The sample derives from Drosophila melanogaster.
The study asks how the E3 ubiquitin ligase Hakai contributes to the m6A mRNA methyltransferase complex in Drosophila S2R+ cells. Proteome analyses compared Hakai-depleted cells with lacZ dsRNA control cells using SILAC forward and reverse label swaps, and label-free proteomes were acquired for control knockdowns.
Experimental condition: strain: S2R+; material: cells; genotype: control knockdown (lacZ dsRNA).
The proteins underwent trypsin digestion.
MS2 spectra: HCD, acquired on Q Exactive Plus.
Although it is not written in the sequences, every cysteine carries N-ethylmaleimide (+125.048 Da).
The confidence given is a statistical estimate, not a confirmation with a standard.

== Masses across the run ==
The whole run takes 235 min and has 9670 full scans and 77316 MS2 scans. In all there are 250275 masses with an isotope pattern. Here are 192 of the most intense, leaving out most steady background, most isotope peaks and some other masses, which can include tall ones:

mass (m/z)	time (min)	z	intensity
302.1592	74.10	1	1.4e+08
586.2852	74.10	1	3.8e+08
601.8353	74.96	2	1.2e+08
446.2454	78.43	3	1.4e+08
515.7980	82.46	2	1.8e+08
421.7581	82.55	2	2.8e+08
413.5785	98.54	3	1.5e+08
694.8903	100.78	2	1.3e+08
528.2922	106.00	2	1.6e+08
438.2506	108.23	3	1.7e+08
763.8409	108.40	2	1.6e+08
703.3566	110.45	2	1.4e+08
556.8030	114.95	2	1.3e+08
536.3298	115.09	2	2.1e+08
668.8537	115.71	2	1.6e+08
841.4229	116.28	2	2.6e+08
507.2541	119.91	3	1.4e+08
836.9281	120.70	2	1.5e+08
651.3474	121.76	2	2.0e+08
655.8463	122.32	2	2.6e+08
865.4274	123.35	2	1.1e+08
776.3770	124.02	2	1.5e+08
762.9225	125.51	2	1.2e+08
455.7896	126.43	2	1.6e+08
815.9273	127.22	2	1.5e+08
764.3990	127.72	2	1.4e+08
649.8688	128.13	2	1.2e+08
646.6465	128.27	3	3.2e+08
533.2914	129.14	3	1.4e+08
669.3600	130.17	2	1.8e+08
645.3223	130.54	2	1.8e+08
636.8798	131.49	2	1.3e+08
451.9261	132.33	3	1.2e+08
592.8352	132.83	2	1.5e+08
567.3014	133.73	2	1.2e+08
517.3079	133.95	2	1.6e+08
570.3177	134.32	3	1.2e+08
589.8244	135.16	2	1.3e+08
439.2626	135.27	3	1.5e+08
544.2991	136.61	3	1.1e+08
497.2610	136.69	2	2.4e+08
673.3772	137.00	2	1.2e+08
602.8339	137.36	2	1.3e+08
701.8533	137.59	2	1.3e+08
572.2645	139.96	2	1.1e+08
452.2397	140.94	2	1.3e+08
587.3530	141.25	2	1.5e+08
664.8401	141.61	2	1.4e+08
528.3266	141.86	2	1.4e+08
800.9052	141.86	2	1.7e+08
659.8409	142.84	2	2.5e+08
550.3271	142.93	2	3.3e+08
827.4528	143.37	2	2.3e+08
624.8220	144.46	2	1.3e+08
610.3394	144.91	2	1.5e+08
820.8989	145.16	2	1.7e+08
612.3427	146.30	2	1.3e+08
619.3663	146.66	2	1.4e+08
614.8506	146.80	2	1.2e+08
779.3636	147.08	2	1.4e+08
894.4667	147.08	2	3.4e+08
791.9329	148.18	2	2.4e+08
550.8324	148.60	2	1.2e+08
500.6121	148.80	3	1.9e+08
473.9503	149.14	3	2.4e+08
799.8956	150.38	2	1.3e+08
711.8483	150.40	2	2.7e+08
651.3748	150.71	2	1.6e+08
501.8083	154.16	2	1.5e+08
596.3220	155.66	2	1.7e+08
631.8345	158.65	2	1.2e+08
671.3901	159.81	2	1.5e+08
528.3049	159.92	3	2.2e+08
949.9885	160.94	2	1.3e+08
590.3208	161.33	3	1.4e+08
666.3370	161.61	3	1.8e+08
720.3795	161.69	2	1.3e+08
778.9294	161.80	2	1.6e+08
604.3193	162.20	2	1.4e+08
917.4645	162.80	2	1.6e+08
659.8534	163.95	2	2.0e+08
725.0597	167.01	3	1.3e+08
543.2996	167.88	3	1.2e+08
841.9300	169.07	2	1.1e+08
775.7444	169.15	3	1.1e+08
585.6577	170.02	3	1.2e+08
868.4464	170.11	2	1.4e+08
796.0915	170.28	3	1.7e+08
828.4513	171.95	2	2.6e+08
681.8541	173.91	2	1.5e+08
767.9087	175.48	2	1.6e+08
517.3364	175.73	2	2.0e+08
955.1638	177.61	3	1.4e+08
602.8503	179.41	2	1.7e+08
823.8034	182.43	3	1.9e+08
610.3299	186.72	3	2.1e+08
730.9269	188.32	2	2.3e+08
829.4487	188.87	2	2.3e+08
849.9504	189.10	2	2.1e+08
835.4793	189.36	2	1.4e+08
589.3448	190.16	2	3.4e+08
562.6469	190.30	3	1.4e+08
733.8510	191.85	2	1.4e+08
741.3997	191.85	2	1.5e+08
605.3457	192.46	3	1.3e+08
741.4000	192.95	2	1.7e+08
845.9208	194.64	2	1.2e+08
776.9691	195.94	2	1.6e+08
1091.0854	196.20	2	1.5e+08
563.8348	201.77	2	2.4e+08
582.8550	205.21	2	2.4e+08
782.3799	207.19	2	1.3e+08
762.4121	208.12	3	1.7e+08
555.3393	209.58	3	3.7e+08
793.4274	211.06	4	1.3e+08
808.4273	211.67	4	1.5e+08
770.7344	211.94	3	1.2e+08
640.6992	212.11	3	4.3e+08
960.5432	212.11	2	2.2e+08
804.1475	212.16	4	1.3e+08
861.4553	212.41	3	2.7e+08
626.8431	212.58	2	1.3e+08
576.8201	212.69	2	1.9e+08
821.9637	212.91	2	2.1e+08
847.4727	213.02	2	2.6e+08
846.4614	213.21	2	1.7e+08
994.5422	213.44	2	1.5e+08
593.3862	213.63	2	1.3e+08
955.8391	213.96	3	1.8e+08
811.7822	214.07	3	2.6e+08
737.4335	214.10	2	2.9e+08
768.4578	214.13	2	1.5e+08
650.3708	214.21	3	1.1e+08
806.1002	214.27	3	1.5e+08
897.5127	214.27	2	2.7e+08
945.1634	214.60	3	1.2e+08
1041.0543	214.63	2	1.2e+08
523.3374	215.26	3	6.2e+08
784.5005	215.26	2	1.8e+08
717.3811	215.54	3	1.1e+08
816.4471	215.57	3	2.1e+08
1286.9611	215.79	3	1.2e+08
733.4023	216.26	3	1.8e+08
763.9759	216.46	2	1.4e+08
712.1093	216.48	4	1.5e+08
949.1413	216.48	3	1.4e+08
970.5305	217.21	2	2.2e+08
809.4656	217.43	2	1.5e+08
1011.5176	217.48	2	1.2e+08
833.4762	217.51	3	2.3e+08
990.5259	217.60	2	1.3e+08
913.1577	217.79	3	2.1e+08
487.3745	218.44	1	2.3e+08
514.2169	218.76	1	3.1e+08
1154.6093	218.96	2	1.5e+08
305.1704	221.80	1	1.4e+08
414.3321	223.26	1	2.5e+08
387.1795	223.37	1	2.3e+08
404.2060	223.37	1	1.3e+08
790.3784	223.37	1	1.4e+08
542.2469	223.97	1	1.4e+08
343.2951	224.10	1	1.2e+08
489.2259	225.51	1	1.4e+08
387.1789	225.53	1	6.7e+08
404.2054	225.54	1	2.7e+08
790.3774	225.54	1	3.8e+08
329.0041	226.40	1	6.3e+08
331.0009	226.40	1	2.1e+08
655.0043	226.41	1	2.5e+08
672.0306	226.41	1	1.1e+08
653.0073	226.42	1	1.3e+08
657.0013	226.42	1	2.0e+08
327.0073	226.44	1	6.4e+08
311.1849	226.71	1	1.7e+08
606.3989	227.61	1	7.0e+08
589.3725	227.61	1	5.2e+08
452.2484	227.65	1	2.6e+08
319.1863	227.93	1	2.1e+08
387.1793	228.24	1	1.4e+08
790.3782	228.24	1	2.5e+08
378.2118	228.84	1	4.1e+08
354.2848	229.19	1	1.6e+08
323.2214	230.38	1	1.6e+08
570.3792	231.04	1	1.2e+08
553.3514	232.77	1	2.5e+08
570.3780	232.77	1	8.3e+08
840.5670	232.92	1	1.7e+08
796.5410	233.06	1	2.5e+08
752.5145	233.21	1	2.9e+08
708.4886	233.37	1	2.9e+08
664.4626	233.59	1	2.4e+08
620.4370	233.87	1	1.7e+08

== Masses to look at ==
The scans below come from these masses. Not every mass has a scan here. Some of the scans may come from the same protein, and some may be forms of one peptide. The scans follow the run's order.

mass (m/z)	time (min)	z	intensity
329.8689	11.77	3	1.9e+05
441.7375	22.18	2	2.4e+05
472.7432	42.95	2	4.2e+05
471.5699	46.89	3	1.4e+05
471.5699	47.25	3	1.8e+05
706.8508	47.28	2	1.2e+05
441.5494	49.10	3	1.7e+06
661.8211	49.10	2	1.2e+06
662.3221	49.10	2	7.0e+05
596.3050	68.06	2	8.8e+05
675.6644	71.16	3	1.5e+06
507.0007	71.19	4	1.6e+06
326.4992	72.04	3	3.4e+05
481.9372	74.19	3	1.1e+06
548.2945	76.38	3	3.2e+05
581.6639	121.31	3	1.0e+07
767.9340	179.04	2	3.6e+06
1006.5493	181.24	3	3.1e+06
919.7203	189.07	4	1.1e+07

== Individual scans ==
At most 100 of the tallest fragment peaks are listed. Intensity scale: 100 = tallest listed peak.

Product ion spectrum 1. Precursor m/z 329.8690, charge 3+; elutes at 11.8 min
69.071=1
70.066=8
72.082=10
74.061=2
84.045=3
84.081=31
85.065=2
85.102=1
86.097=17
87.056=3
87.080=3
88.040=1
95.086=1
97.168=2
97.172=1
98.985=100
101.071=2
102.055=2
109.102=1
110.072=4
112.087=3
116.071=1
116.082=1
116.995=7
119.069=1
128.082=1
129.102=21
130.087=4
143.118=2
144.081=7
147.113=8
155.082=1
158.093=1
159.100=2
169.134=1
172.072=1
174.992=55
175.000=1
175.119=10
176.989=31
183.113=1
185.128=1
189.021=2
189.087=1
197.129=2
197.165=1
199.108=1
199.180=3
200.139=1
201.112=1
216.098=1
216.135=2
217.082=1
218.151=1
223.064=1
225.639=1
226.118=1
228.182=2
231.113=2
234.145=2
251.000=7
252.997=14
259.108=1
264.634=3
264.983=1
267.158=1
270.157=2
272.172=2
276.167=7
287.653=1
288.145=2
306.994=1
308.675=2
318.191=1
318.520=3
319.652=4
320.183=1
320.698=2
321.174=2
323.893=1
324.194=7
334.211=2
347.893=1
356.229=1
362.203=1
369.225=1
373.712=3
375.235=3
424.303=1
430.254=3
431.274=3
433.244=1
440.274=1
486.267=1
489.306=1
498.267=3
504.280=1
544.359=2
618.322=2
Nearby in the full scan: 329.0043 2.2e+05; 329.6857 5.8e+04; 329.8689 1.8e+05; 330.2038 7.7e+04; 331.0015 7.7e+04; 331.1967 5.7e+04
Peptide: KIKNEVTR
ID confidence: fairly confident, 90%
Ion assignments: {"72.082": "Imm-V", "74.061": "Imm-T", "84.045": "Imm-E-H2O", "84.081": "Imm-K-NH3", "86.097": "Imm-L/I", "87.056": "Imm-N", "102.055": "Imm-E", "112.087": "Imm-R-NH3", "158.093": "y1-NH3", "175.119": "y1", "276.167": "y2", "324.194": "parent-NH3+++", "373.712": "y6++", "375.235": "y3", "430.254": "y7++", "486.267": "y4-H2O", "504.280": "y4", "618.322": "y5"}

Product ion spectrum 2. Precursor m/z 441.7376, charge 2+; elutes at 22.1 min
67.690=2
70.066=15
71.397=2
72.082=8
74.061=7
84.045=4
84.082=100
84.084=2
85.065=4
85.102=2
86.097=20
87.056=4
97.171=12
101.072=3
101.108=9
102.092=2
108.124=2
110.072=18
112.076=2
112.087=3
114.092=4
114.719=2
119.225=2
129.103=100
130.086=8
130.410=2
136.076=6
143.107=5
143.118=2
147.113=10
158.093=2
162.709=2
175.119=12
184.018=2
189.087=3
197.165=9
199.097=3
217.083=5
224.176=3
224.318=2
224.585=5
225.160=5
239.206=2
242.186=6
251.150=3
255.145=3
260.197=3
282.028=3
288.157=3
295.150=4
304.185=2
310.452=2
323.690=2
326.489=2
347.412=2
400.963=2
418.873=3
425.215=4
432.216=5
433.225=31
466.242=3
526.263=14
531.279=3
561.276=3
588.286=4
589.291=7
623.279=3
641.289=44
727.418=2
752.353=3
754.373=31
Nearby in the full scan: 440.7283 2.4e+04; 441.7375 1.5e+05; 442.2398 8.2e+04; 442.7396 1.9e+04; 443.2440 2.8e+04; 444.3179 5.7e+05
Peptide: KLDTYSR
ID confidence: confident, 99%
Ion assignments: {"74.061": "Imm-T", "84.082": "Imm-K-NH3", "86.097": "Imm-L/I", "101.108": "a1", "112.087": "Imm-R-NH3", "136.076": "Imm-Y", "158.093": "y1-NH3", "175.119": "y1", "224.176": "b2-H2O", "225.160": "b2-NH3", "242.186": "b2", "425.215": "y3", "433.225": "parent-NH3++", "526.263": "y4", "623.279": "y5-H2O", "641.289": "y5", "754.373": "y6"}

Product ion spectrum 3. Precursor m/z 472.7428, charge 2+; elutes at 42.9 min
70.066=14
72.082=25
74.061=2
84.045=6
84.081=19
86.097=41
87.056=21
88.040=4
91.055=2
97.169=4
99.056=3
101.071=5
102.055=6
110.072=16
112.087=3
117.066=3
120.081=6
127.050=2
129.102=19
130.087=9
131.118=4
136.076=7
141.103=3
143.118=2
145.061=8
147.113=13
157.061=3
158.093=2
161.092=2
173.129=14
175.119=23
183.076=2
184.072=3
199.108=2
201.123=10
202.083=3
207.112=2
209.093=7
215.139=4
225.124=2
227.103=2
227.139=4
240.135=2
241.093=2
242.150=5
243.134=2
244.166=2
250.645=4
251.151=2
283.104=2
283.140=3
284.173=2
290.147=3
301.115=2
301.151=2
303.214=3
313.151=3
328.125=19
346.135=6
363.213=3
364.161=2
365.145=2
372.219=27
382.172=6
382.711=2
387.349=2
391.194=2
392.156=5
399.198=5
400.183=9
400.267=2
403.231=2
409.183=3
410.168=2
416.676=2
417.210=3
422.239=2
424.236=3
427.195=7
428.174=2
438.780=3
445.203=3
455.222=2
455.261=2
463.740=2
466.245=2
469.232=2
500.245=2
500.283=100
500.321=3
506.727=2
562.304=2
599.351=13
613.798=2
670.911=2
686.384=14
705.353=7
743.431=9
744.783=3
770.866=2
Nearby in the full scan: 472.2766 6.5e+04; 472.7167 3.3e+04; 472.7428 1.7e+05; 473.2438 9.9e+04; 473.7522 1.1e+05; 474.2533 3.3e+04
Peptide: GSNSVPIDR
ID confidence: confident, 99%
Ion assignments: {"70.066": "Imm-P", "72.082": "Imm-V", "86.097": "Imm-L/I", "87.056": "Imm-N", "88.040": "Imm-D", "112.087": "Imm-R-NH3", "117.066": "a2", "127.050": "b2-H2O", "145.061": "b2", "158.093": "y1-NH3", "175.119": "y1", "184.072": "internal SN-H2O", "202.083": "internal SN", "241.093": "b3-H2O", "250.645": "y4++", "283.140": "internal NSV-H2O", "290.147": "y2", "301.151": "internal NSV", "328.125": "b4-H2O", "346.135": "b4", "403.231": "y3", "417.210": "a5", "427.195": "b5-H2O", "428.174": "b5-NH3", "445.203": "b5", "463.740": "parent-H2O++", "500.283": "y4", "599.351": "y5", "686.384": "y6"}

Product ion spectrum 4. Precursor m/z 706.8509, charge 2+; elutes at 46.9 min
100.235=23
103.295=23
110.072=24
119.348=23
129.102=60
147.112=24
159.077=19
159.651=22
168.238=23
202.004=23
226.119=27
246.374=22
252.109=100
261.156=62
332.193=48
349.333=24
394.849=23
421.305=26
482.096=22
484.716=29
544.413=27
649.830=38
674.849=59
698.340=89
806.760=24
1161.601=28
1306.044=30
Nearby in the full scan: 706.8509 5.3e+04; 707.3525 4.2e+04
Peptide: NHAM[Oxidation]QQLEIANK
ID confidence: confident, 99%
Ion assignments: {"110.072": "Imm-H", "129.102": "y1-H2O", "147.112": "y1", "252.109": "b2", "261.156": "y2", "332.193": "y3", "484.716": "b8++", "649.830": "y11++", "674.849": "parent-CH4SO++", "698.340": "parent-NH3++", "1161.601": "y10"}

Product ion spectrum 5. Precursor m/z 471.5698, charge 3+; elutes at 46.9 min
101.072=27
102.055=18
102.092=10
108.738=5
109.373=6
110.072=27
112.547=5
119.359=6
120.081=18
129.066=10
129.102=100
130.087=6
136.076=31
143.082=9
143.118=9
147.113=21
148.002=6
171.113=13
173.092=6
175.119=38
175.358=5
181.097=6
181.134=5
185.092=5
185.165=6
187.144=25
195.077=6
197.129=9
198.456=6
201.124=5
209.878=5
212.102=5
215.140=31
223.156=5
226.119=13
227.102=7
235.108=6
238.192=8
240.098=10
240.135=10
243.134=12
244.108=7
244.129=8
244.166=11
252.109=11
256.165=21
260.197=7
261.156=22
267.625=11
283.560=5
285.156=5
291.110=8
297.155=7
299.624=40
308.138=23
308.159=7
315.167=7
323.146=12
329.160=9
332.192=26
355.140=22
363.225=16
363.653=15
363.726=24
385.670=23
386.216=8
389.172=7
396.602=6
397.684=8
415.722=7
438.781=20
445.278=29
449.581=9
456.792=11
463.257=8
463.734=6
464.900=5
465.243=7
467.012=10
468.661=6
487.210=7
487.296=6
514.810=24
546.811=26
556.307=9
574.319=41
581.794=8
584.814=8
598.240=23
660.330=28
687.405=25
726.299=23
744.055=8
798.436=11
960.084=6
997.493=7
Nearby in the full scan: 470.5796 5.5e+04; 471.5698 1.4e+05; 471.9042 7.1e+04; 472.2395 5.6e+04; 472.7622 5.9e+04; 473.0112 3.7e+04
The same neutral mass as scan 4, at another charge and at about the same time. The peaks in common include that scan's b2, y1, y2 and y3.
Peptide: NHAM[Oxidation]QQLEIANK
ID confidence: confident, 99%
Ion assignments: {"101.072": "Imm-Q", "102.055": "Imm-E", "110.072": "Imm-H", "129.102": "y1-H2O", "130.087": "y1-NH3", "147.113": "y1", "244.129": "y2-NH3", "252.109": "b2", "261.156": "y2", "291.110": "b5-NH3++", "299.624": "b5++", "315.167": "y3-NH3", "323.146": "b3", "332.192": "y3", "355.140": "b6-NH3++", "363.653": "b6++", "445.278": "y4", "463.257": "y8-H2O++", "556.307": "y5-H2O", "574.319": "y5", "598.240": "b5", "687.405": "y6", "726.299": "b6", "798.436": "y7-NH3"}

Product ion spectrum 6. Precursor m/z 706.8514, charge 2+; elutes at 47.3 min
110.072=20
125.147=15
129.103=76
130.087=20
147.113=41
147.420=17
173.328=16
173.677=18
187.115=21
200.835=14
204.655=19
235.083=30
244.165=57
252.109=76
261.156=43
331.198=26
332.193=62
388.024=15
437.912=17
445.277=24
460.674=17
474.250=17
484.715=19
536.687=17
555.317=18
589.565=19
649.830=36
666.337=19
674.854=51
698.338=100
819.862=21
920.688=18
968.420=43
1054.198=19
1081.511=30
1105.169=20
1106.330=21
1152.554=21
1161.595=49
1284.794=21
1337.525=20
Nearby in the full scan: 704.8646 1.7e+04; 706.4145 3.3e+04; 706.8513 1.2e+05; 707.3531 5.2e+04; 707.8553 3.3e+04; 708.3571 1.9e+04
The same neutral mass as scan 5, in a different charge state and at about the same time. Shared peaks include that scan's b2, y1, y2, y3 and y4.
Peptide: NHAM[Oxidation]QQLEIANK
ID confidence: confident, 99%
Ion assignments: {"110.072": "Imm-H", "129.103": "y1-H2O", "130.087": "y1-NH3", "147.113": "y1", "235.083": "b2-NH3", "252.109": "b2", "261.156": "y2", "332.193": "y3", "445.277": "y4", "484.715": "b8++", "649.830": "y11++", "674.854": "parent-CH4SO++", "698.338": "parent-NH3++", "968.420": "b8", "1081.511": "b9", "1152.554": "b10", "1161.595": "y10"}

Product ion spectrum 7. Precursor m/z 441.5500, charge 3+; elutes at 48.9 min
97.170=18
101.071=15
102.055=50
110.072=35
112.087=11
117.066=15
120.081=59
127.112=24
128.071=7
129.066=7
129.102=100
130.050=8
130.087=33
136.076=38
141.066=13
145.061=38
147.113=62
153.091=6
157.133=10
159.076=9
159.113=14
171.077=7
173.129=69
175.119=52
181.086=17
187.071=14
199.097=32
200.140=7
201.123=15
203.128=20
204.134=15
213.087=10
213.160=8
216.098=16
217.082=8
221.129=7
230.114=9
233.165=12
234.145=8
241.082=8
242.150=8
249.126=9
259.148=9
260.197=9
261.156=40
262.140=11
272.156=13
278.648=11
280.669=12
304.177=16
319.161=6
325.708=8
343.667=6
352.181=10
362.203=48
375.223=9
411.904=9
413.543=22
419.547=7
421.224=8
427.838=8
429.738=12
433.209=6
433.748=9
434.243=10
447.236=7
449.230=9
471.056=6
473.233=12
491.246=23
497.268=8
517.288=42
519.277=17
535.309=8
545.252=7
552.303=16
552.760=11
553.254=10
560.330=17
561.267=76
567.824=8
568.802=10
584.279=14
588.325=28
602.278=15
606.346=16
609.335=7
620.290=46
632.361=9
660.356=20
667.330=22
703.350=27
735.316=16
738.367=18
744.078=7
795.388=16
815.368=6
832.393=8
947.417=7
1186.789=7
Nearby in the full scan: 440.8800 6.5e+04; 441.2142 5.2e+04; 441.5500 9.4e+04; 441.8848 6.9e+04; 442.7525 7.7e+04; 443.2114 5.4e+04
Peptide: FRVNADEETGGK
ID confidence: confident, 99%
Ion assignments: {"102.055": "Imm-E", "112.087": "Imm-R-NH3", "120.081": "Imm-F", "129.102": "y1-H2O", "130.087": "y1-NH3", "147.113": "y1", "204.134": "y2", "216.098": "internal TGG", "259.148": "b4++", "261.156": "y3", "304.177": "b2", "343.667": "b6-NH3++", "352.181": "b6++", "362.203": "y4", "473.233": "y5-H2O", "491.246": "y5", "517.288": "b4", "560.330": "a5", "588.325": "b5", "602.278": "y6-H2O", "620.290": "y6", "703.350": "b6", "735.316": "y7", "815.368": "b7-NH3", "832.393": "b7"}

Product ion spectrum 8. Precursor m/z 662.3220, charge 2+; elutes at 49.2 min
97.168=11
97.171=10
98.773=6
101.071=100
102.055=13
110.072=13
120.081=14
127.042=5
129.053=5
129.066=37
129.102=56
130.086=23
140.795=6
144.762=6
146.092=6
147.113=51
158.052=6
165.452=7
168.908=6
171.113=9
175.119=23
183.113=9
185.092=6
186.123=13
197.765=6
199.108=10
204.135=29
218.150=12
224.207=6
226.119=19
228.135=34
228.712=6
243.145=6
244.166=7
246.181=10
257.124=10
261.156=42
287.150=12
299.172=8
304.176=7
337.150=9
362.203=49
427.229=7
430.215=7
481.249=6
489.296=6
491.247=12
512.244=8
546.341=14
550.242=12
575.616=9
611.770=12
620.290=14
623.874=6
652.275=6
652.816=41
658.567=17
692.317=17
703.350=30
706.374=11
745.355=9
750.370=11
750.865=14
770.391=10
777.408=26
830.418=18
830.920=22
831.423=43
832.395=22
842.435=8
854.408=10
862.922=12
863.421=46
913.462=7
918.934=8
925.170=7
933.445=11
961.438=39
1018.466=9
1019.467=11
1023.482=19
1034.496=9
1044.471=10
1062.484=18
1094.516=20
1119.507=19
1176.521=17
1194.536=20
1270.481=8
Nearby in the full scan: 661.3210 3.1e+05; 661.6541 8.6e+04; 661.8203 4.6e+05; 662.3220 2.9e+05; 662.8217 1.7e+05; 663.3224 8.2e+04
Peptide: FRVNADEETGGK isolated at M+1
ID confidence: confident, 99%
Ion assignments: {"102.055": "Imm-E", "120.081": "Imm-F", "129.102": "y1-H2O", "130.086": "y1-NH3", "147.113": "y1", "186.123": "y2-H2O", "204.135": "y2", "243.145": "y3-H2O", "261.156": "y3", "287.150": "b2-NH3", "304.176": "b2", "362.203": "y4", "491.247": "y5", "620.290": "y6", "652.816": "parent-H2O++", "703.350": "b6", "832.395": "b7", "933.445": "a8", "961.438": "b8", "1019.467": "y10", "1034.496": "a9", "1044.471": "b9-H2O", "1062.484": "b9", "1119.507": "b10", "1176.521": "b11"}

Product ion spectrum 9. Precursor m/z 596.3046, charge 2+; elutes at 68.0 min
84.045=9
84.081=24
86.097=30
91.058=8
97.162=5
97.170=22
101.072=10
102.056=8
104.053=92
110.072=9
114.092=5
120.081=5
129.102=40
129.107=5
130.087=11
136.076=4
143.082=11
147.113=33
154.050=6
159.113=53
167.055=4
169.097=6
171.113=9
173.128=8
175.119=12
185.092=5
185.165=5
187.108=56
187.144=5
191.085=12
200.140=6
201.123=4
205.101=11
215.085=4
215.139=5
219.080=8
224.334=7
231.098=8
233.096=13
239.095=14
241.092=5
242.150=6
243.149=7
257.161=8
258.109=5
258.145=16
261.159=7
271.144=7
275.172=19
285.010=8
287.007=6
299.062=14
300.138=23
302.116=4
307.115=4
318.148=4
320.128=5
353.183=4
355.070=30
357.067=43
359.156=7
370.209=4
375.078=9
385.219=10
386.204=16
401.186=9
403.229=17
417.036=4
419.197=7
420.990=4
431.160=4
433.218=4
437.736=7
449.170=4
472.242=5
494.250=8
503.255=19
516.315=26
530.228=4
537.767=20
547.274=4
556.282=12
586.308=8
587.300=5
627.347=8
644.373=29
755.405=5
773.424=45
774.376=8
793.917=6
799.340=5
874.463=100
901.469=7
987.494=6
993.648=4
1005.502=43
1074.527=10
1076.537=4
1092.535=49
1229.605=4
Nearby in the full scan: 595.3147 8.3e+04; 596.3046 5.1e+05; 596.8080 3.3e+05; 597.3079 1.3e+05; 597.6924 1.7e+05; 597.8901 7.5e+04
Peptide: VSMTEQLQQK
ID confidence: confident, 99%
Ion assignments: {"84.045": "Imm-E-H2O", "84.081": "Imm-K-NH3", "86.097": "Imm-L/I", "101.072": "Imm-Q", "102.056": "Imm-E", "104.053": "Imm-M", "129.102": "y1-H2O", "130.087": "y1-NH3", "147.113": "y1", "159.113": "a2", "169.097": "b2-H2O", "187.108": "b2", "191.085": "internal SM-CO", "205.101": "internal MT-CO", "215.085": "internal MT-H2O", "219.080": "internal SM", "231.098": "internal TE", "233.096": "internal MT", "242.150": "internal QL", "257.161": "y2-H2O", "258.109": "internal EQ", "258.145": "y2-NH3", "275.172": "y2", "300.138": "b3-H2O", "302.116": "internal SMT-H2O", "318.148": "b3", "320.128": "internal SMT", "359.156": "internal TEQ", "370.209": "internal QLQ", "385.219": "y3-H2O", "386.204": "y3-NH3", "401.186": "b4-H2O", "403.229": "y3", "419.197": "b4", "437.736": "y7++", "449.170": "internal SMTE", "472.242": "internal TEQL", "494.250": "y8-H2O++", "503.255": "y8++", "516.315": "y4", "530.228": "b5-H2O", "537.767": "y9-H2O++", "587.300": "parent-H2O++", "627.347": "y5-NH3", "644.373": "y5", "755.405": "y6-H2O", "874.463": "y7", "987.494": "y8-H2O", "1005.502": "y8", "1074.527": "y9-H2O", "1092.535": "y9"}

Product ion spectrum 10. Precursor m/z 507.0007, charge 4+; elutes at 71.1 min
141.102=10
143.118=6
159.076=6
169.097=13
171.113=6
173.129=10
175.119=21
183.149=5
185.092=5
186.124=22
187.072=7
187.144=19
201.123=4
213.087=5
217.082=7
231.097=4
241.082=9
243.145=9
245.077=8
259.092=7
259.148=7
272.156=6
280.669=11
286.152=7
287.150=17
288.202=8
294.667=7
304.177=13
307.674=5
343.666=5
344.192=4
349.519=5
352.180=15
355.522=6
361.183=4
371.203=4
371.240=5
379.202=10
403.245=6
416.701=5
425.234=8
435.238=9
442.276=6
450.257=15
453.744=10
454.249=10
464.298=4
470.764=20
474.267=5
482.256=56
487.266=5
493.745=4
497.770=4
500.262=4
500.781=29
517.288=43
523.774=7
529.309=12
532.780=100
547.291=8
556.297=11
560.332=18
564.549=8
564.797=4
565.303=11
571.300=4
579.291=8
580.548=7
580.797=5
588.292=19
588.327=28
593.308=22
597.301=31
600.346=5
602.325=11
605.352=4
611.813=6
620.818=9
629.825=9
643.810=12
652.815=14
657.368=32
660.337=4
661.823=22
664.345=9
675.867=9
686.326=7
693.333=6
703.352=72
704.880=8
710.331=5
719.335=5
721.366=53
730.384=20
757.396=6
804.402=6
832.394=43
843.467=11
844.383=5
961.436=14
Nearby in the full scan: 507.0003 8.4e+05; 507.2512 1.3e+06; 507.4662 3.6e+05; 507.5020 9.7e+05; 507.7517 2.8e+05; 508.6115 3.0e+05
Against scan 7, this peptide measures about 702.35 Da heavier. Recurring here: that scan's b2, b4, b4++, b5, b6, b6++ and b7.
Peptide: FRVNADEETGGKGASAM[Oxidation]IR
ID confidence: confident, 99%
Ion assignments: {"159.076": "internal TG", "175.119": "y1", "186.124": "internal GK", "187.072": "internal AD", "213.087": "internal ET-H2O", "217.082": "internal DE-CO", "231.097": "internal ET", "241.082": "internal EE-H2O", "243.145": "internal GGK", "245.077": "internal DE", "259.092": "internal EE", "259.148": "b4++", "286.152": "b5-NH3++", "287.150": "b2-NH3", "288.202": "y2", "294.667": "b5++", "304.177": "b2", "343.666": "b6-NH3++", "344.192": "internal TGGK", "352.180": "b6++", "355.522": "y11+++", "361.183": "y7++", "371.240": "y3-CH4SO", "403.245": "b3", "416.701": "b7++", "425.234": "y8++", "435.238": "y3", "442.276": "y4-CH4SO", "450.257": "y10-CH4SO++", "453.744": "y9++", "454.249": "y9++ isotope", "482.256": "y10++", "500.262": "b4-NH3", "500.781": "y11-CH4SO++", "517.288": "b4", "523.774": "y11-H2O++", "529.309": "y5-CH4SO", "532.780": "y11++", "560.332": "a5", "565.303": "y12-CH4SO++", "571.300": "b5-NH3", "588.292": "y12-H2O++", "588.327": "b5", "593.308": "y5", "597.301": "y12++", "600.346": "y6-CH4SO", "629.825": "y13-CH4SO++", "643.810": "b12-H2O++", "652.815": "b12++", "657.368": "y7-CH4SO", "661.823": "y13++", "664.345": "y6", "686.326": "b6-NH3", "703.352": "b6", "710.331": "y14-H2O++", "719.335": "y14++", "721.366": "y7", "804.402": "a7", "832.394": "b7", "961.436": "b8"}

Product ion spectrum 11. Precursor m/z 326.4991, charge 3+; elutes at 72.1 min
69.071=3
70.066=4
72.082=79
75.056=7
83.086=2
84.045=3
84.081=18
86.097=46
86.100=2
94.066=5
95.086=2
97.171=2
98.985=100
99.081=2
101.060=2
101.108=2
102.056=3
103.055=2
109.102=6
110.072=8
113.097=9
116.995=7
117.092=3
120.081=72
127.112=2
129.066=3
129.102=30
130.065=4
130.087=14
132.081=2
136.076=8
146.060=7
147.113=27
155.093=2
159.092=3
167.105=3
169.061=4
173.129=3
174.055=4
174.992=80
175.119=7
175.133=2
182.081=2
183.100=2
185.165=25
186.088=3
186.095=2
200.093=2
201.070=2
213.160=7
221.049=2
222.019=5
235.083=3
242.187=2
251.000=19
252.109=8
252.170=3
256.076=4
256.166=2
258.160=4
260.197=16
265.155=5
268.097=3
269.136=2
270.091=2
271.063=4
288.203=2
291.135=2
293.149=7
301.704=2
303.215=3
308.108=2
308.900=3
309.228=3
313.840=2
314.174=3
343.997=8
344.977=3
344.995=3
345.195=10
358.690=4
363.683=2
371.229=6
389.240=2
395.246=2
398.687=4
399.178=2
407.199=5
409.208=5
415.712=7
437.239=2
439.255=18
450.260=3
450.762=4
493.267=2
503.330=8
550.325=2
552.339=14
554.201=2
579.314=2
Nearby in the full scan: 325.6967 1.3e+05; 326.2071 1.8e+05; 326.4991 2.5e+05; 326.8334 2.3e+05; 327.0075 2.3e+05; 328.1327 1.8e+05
Peptide: unknown

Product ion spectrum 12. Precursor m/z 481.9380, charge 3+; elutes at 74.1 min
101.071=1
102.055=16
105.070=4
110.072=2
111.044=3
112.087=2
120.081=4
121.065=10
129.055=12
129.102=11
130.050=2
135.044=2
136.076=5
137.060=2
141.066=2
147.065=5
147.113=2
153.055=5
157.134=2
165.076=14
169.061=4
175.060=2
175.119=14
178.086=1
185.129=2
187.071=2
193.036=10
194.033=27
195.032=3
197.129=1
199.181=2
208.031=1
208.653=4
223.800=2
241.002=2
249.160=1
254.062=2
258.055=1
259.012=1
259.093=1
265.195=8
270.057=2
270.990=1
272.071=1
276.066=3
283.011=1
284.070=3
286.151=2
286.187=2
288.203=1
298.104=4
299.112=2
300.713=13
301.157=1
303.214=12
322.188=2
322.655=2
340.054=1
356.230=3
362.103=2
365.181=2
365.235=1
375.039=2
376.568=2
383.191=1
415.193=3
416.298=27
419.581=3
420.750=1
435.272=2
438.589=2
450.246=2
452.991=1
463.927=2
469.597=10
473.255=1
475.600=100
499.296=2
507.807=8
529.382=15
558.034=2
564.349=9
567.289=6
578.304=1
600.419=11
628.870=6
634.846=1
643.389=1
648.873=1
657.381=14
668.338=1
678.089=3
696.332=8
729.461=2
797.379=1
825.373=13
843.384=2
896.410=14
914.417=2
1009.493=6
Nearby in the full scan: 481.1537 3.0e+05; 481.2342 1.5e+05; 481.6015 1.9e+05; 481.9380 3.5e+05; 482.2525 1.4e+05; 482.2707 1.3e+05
Peptide: EGELREEALIKR isolated at M+1
ID confidence: confident, 99%
Ion assignments: {"102.055": "a1", "112.087": "Imm-R-NH3", "157.134": "internal AL-CO", "169.061": "b2-H2O", "175.119": "y1", "185.129": "internal AL", "187.071": "b2", "208.653": "y3++", "259.093": "internal EE", "265.195": "y4++", "286.151": "internal RE", "286.187": "y2-NH3", "298.104": "b3-H2O", "300.713": "y5++", "303.214": "y2", "356.230": "y6-H2O++", "365.235": "y6++", "376.568": "y9+++", "415.193": "internal REE", "416.298": "y3", "419.581": "y10+++", "420.750": "y7-H2O++", "438.589": "y11+++", "475.600": "parent-H2O+++", "499.296": "y8-NH3++", "507.807": "y8++", "529.382": "y4", "564.349": "y9++", "567.289": "b5-H2O", "600.419": "y5", "628.870": "y10++", "634.846": "b11++", "648.873": "y11-NH3++", "657.381": "y11++", "696.332": "b6-H2O", "729.461": "y6", "825.373": "b7-H2O", "843.384": "b7", "896.410": "b8-H2O", "914.417": "b8", "1009.493": "b9-H2O"}

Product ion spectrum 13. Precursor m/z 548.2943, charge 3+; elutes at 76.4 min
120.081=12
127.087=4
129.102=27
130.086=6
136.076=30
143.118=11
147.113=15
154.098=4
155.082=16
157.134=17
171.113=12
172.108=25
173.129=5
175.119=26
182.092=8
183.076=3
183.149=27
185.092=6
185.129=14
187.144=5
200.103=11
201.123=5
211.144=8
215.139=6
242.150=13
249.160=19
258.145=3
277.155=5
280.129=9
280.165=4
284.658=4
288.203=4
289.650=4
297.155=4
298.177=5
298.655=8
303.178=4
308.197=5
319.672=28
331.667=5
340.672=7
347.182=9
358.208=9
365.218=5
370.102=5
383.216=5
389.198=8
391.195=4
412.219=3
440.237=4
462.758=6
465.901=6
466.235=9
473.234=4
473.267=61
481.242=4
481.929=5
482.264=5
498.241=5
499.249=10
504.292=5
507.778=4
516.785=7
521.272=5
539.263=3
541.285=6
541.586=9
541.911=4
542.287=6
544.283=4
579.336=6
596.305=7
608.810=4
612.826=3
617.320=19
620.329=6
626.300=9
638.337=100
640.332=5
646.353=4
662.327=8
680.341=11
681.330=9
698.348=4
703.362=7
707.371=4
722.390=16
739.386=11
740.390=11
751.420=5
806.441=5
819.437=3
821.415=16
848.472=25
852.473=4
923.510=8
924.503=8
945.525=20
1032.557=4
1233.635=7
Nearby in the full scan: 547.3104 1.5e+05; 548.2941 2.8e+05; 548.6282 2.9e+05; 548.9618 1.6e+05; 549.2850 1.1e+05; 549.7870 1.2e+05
Peptide: QAPISNSPPIPTHQR
ID confidence: confident, 99%
Ion assignments: {"172.108": "a2", "173.129": "internal IS-CO", "175.119": "y1", "182.092": "b2-H2O", "183.076": "b2-NH3", "183.149": "internal PI-CO", "185.092": "internal SP", "200.103": "b2", "201.123": "internal IS", "211.144": "internal PI", "280.129": "b3-NH3", "280.165": "internal PIS-H2O", "297.155": "b3", "298.177": "internal PIS", "303.178": "y2", "308.197": "internal PPI", "319.672": "y5++", "412.219": "internal PISN", "440.237": "y3", "473.267": "y8++", "481.929": "y13+++", "482.264": "y13+++ isotope", "499.249": "internal PISNS", "507.778": "y9-H2O++", "516.785": "y9++", "541.285": "y4", "542.287": "parent-H2O+++", "596.305": "internal PISNSP", "608.810": "y11-NH3++", "617.320": "y11++", "620.329": "y5-H2O", "638.337": "y5", "680.341": "b7-H2O", "698.348": "b7", "722.390": "y13++", "751.420": "y6", "848.472": "y7", "945.525": "y8", "1032.557": "y9", "1233.635": "y11"}
Probably mixed in: YLNSVYPNK, charge 2, m/z 549.28; its peaks: y1 147.113, b2 277.155, y3 358.208, b3 391.195, y4 521.272, y6 707.371, y7 821.415

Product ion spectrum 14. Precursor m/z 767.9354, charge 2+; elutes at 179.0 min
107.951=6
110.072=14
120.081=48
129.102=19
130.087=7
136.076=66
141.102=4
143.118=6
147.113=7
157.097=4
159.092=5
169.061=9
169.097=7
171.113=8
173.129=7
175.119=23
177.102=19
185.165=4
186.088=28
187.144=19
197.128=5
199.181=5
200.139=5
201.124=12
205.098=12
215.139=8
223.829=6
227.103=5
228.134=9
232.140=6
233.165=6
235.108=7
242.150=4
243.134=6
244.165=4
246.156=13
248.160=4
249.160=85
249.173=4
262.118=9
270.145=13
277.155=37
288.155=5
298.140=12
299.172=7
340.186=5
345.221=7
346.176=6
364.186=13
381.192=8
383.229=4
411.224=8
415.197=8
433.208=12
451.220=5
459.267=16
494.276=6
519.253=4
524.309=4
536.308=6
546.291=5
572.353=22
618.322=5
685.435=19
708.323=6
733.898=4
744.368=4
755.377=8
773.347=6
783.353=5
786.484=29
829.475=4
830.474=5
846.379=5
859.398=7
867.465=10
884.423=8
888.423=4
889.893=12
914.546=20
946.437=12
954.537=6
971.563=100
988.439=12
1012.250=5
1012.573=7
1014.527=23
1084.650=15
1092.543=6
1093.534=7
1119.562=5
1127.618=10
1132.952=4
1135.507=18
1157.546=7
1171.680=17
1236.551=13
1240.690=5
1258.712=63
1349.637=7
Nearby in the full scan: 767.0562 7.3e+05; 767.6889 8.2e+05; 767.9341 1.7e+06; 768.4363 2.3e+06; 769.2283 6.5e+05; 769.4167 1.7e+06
Peptide: YISSLGQTILNVAR
ID confidence: confident, 99%
Ion assignments: {"136.076": "Imm-Y", "143.118": "internal LG-CO", "171.113": "internal LG", "173.129": "internal IS-CO", "175.119": "y1", "186.088": "internal GQ", "187.144": "internal TI-CO", "197.128": "internal TI-H2O", "200.139": "internal LN-CO", "201.124": "internal IS", "215.139": "internal TI", "228.134": "internal LN", "246.156": "y2", "249.160": "a2", "270.145": "internal ISS-H2O", "277.155": "b2", "288.155": "internal ISS", "299.172": "internal LGQ", "345.221": "y3", "346.176": "b3-H2O", "364.186": "b3", "433.208": "b4-H2O", "451.220": "b4", "459.267": "y4", "546.291": "b5-H2O", "572.353": "y5", "685.435": "y6", "786.484": "y7", "914.546": "y8", "954.537": "y9-NH3", "971.563": "y9", "1084.650": "y10", "1171.680": "y11", "1240.690": "y12-H2O", "1258.712": "y12"}
Probably mixed in: GFGFLSFEEESSVEHVTNER, charge 3, m/z 767.35; its peaks: b2 205.098, b3 262.118, y4 519.253, y5 618.322, y6 755.377, y7 884.423

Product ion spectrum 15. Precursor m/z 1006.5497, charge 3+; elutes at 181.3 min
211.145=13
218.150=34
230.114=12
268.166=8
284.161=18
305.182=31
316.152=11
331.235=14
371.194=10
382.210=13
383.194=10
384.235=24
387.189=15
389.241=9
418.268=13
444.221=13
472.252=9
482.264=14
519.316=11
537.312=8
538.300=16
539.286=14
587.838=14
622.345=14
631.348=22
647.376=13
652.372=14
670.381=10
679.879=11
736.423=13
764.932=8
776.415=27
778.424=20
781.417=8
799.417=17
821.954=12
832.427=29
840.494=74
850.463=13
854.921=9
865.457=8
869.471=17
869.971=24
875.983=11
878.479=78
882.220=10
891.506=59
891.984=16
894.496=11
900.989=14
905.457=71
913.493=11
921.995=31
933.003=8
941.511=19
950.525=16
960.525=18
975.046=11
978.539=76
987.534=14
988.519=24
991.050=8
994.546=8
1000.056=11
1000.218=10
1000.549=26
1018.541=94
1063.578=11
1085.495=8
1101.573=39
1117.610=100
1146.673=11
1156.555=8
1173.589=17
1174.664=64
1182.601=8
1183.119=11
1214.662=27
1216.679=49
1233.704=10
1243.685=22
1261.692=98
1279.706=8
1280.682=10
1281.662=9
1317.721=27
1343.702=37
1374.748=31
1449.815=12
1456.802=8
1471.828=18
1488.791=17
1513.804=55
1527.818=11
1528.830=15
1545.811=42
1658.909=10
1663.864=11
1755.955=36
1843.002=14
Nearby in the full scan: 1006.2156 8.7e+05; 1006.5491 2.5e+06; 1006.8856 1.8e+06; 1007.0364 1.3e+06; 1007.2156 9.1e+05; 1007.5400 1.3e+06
Peptide: LNRPPEAISPVSPLGNGTVVLEEQTLSAK isolated at M+1
ID confidence: confident, 99%
Ion assignments: {"211.145": "internal PL", "218.150": "y2", "230.114": "internal QT", "268.166": "internal PLG", "284.161": "internal SPV", "305.182": "y3", "371.194": "internal SPVS", "382.210": "internal PLGN", "384.235": "b3", "418.268": "y4", "444.221": "y8-H2O++", "519.316": "y5", "538.300": "b10++", "587.838": "b11++", "622.345": "b12-H2O++", "631.348": "b12++", "647.376": "y6", "679.879": "b13++", "736.423": "b14++", "764.932": "b15++", "776.415": "y7", "778.424": "b7", "821.954": "b16++", "850.463": "b17++", "869.471": "y17-H2O++", "869.971": "y17-NH3++", "878.479": "y17++", "891.506": "b8", "891.984": "b18-H2O++", "900.989": "b18++", "905.457": "y8", "913.493": "y18-NH3++", "921.995": "y18++", "941.511": "b19-H2O++", "950.525": "b19++", "960.525": "b9-H2O", "978.539": "b9", "991.050": "b20-H2O++", "1000.056": "b20++", "1000.218": "parent-H2O+++", "1000.549": "parent-NH3+++", "1018.541": "y9", "1063.578": "y21++", "1117.610": "y10", "1146.673": "a11", "1174.664": "b11", "1216.679": "y11", "1233.704": "a12", "1243.685": "b12-H2O", "1261.692": "b12", "1317.721": "y12", "1374.748": "y13", "1471.828": "b14", "1488.791": "y14", "1527.818": "y15-H2O", "1528.830": "b15", "1545.811": "y15", "1658.909": "y16", "1755.955": "y17", "1843.002": "y18"}

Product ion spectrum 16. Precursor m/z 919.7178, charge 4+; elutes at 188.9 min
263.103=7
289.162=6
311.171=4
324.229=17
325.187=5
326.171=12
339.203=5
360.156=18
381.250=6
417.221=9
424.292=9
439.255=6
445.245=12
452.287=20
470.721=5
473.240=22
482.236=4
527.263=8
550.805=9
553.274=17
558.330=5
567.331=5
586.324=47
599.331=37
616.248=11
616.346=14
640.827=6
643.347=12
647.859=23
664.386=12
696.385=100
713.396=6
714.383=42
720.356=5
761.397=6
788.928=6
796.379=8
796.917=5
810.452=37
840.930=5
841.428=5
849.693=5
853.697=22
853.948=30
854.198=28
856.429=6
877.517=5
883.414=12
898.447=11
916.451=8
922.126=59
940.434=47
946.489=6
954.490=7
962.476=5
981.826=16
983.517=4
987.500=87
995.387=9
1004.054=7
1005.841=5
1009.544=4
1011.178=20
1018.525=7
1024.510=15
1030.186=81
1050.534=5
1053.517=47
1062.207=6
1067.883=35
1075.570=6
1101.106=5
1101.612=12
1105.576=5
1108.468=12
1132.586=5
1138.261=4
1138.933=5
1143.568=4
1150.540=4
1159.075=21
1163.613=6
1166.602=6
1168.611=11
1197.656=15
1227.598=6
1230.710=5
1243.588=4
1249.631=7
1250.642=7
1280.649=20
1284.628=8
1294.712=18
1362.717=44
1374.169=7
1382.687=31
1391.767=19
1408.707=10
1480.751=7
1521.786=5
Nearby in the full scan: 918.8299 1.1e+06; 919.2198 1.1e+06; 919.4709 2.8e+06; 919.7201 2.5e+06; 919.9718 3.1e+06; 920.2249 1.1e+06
Peptide: FDPLLGAPVPVNHPNQQEQALQNILGSNQHQNR isolated at M+2
ID confidence: fairly confident, 95%
Ion assignments: {"263.103": "b2", "289.162": "y2", "311.171": "internal PVN", "324.229": "internal PLL", "325.187": "internal GAPV", "326.171": "internal DPL", "339.203": "internal LGAP", "360.156": "b3", "381.250": "internal PLLG", "417.221": "y3", "439.255": "internal DPLL", "445.245": "a4", "452.287": "internal PLLGA", "470.721": "y8++", "473.240": "b4", "527.263": "y9++", "558.330": "a5", "586.324": "b5", "640.827": "y11++", "643.347": "b6", "714.383": "b7", "761.397": "y13++", "796.379": "y6", "796.917": "y14++", "853.697": "y31++++", "853.948": "y31++++ isotope", "854.198": "y31++++ 2nd isotope", "883.414": "y7", "922.126": "y24+++", "940.434": "y8", "987.500": "y26+++", "1011.178": "y27+++", "1030.186": "y28+++", "1053.517": "y9", "1067.883": "y29+++", "1105.576": "y30+++", "1159.075": "y20++", "1166.602": "y10", "1227.598": "y21++", "1280.649": "y11", "1284.628": "y22++", "1374.169": "y24-NH3++", "1382.687": "y24++", "1408.707": "y12", "1480.751": "y26++", "1521.786": "y13"}

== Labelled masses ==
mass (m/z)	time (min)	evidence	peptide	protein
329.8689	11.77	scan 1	KIKNEVTR	tacc
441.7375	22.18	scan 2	KLDTYSR	tacc
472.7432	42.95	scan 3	GSNSVPIDR	tacc
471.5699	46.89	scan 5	NHAM[Oxidation]QQLEIANK	tacc
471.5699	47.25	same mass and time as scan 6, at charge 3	NHAM[Oxidation]QQLEIANK	tacc
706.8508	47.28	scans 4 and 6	NHAM[Oxidation]QQLEIANK	tacc
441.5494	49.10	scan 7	FRVNADEETGGK	tacc
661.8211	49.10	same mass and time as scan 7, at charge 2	FRVNADEETGGK	tacc
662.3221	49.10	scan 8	FRVNADEETGGK isolated at M+1	tacc
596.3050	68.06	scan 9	VSMTEQLQQK	tacc
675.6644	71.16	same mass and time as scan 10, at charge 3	FRVNADEETGGKGASAM[Oxidation]IR	tacc
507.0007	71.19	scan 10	FRVNADEETGGKGASAM[Oxidation]IR	tacc
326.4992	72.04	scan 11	unknown	-
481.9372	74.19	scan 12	EGELREEALIKR isolated at M+1	tacc
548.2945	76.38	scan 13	QAPISNSPPIPTHQR	tacc
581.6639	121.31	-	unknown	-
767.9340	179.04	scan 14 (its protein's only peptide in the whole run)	YISSLGQTILNVAR	Rtel1 (rests on one peptide)
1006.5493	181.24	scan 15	LNRPPEAISPVSPLGNGTVVLEEQTLSAK isolated at M+1	tacc
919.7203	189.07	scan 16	FDPLLGAPVPVNHPNQQEQALQNILGSNQHQNR isolated at M+2	tacc

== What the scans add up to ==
- Scans 1, 2, 3, 4, 5, 6, 7, 8, 9, 10, 12, 13, 15 and 16: 11 peptides of Transforming acidic coiled-coil protein D-TACC (tacc, Q9NJH5). These scans cover residues 747-790, 832-850, 890-898, 905-937, 1018-1025, 1035-1046, 1154-1172 and 1193-1202 of its 1226 residues.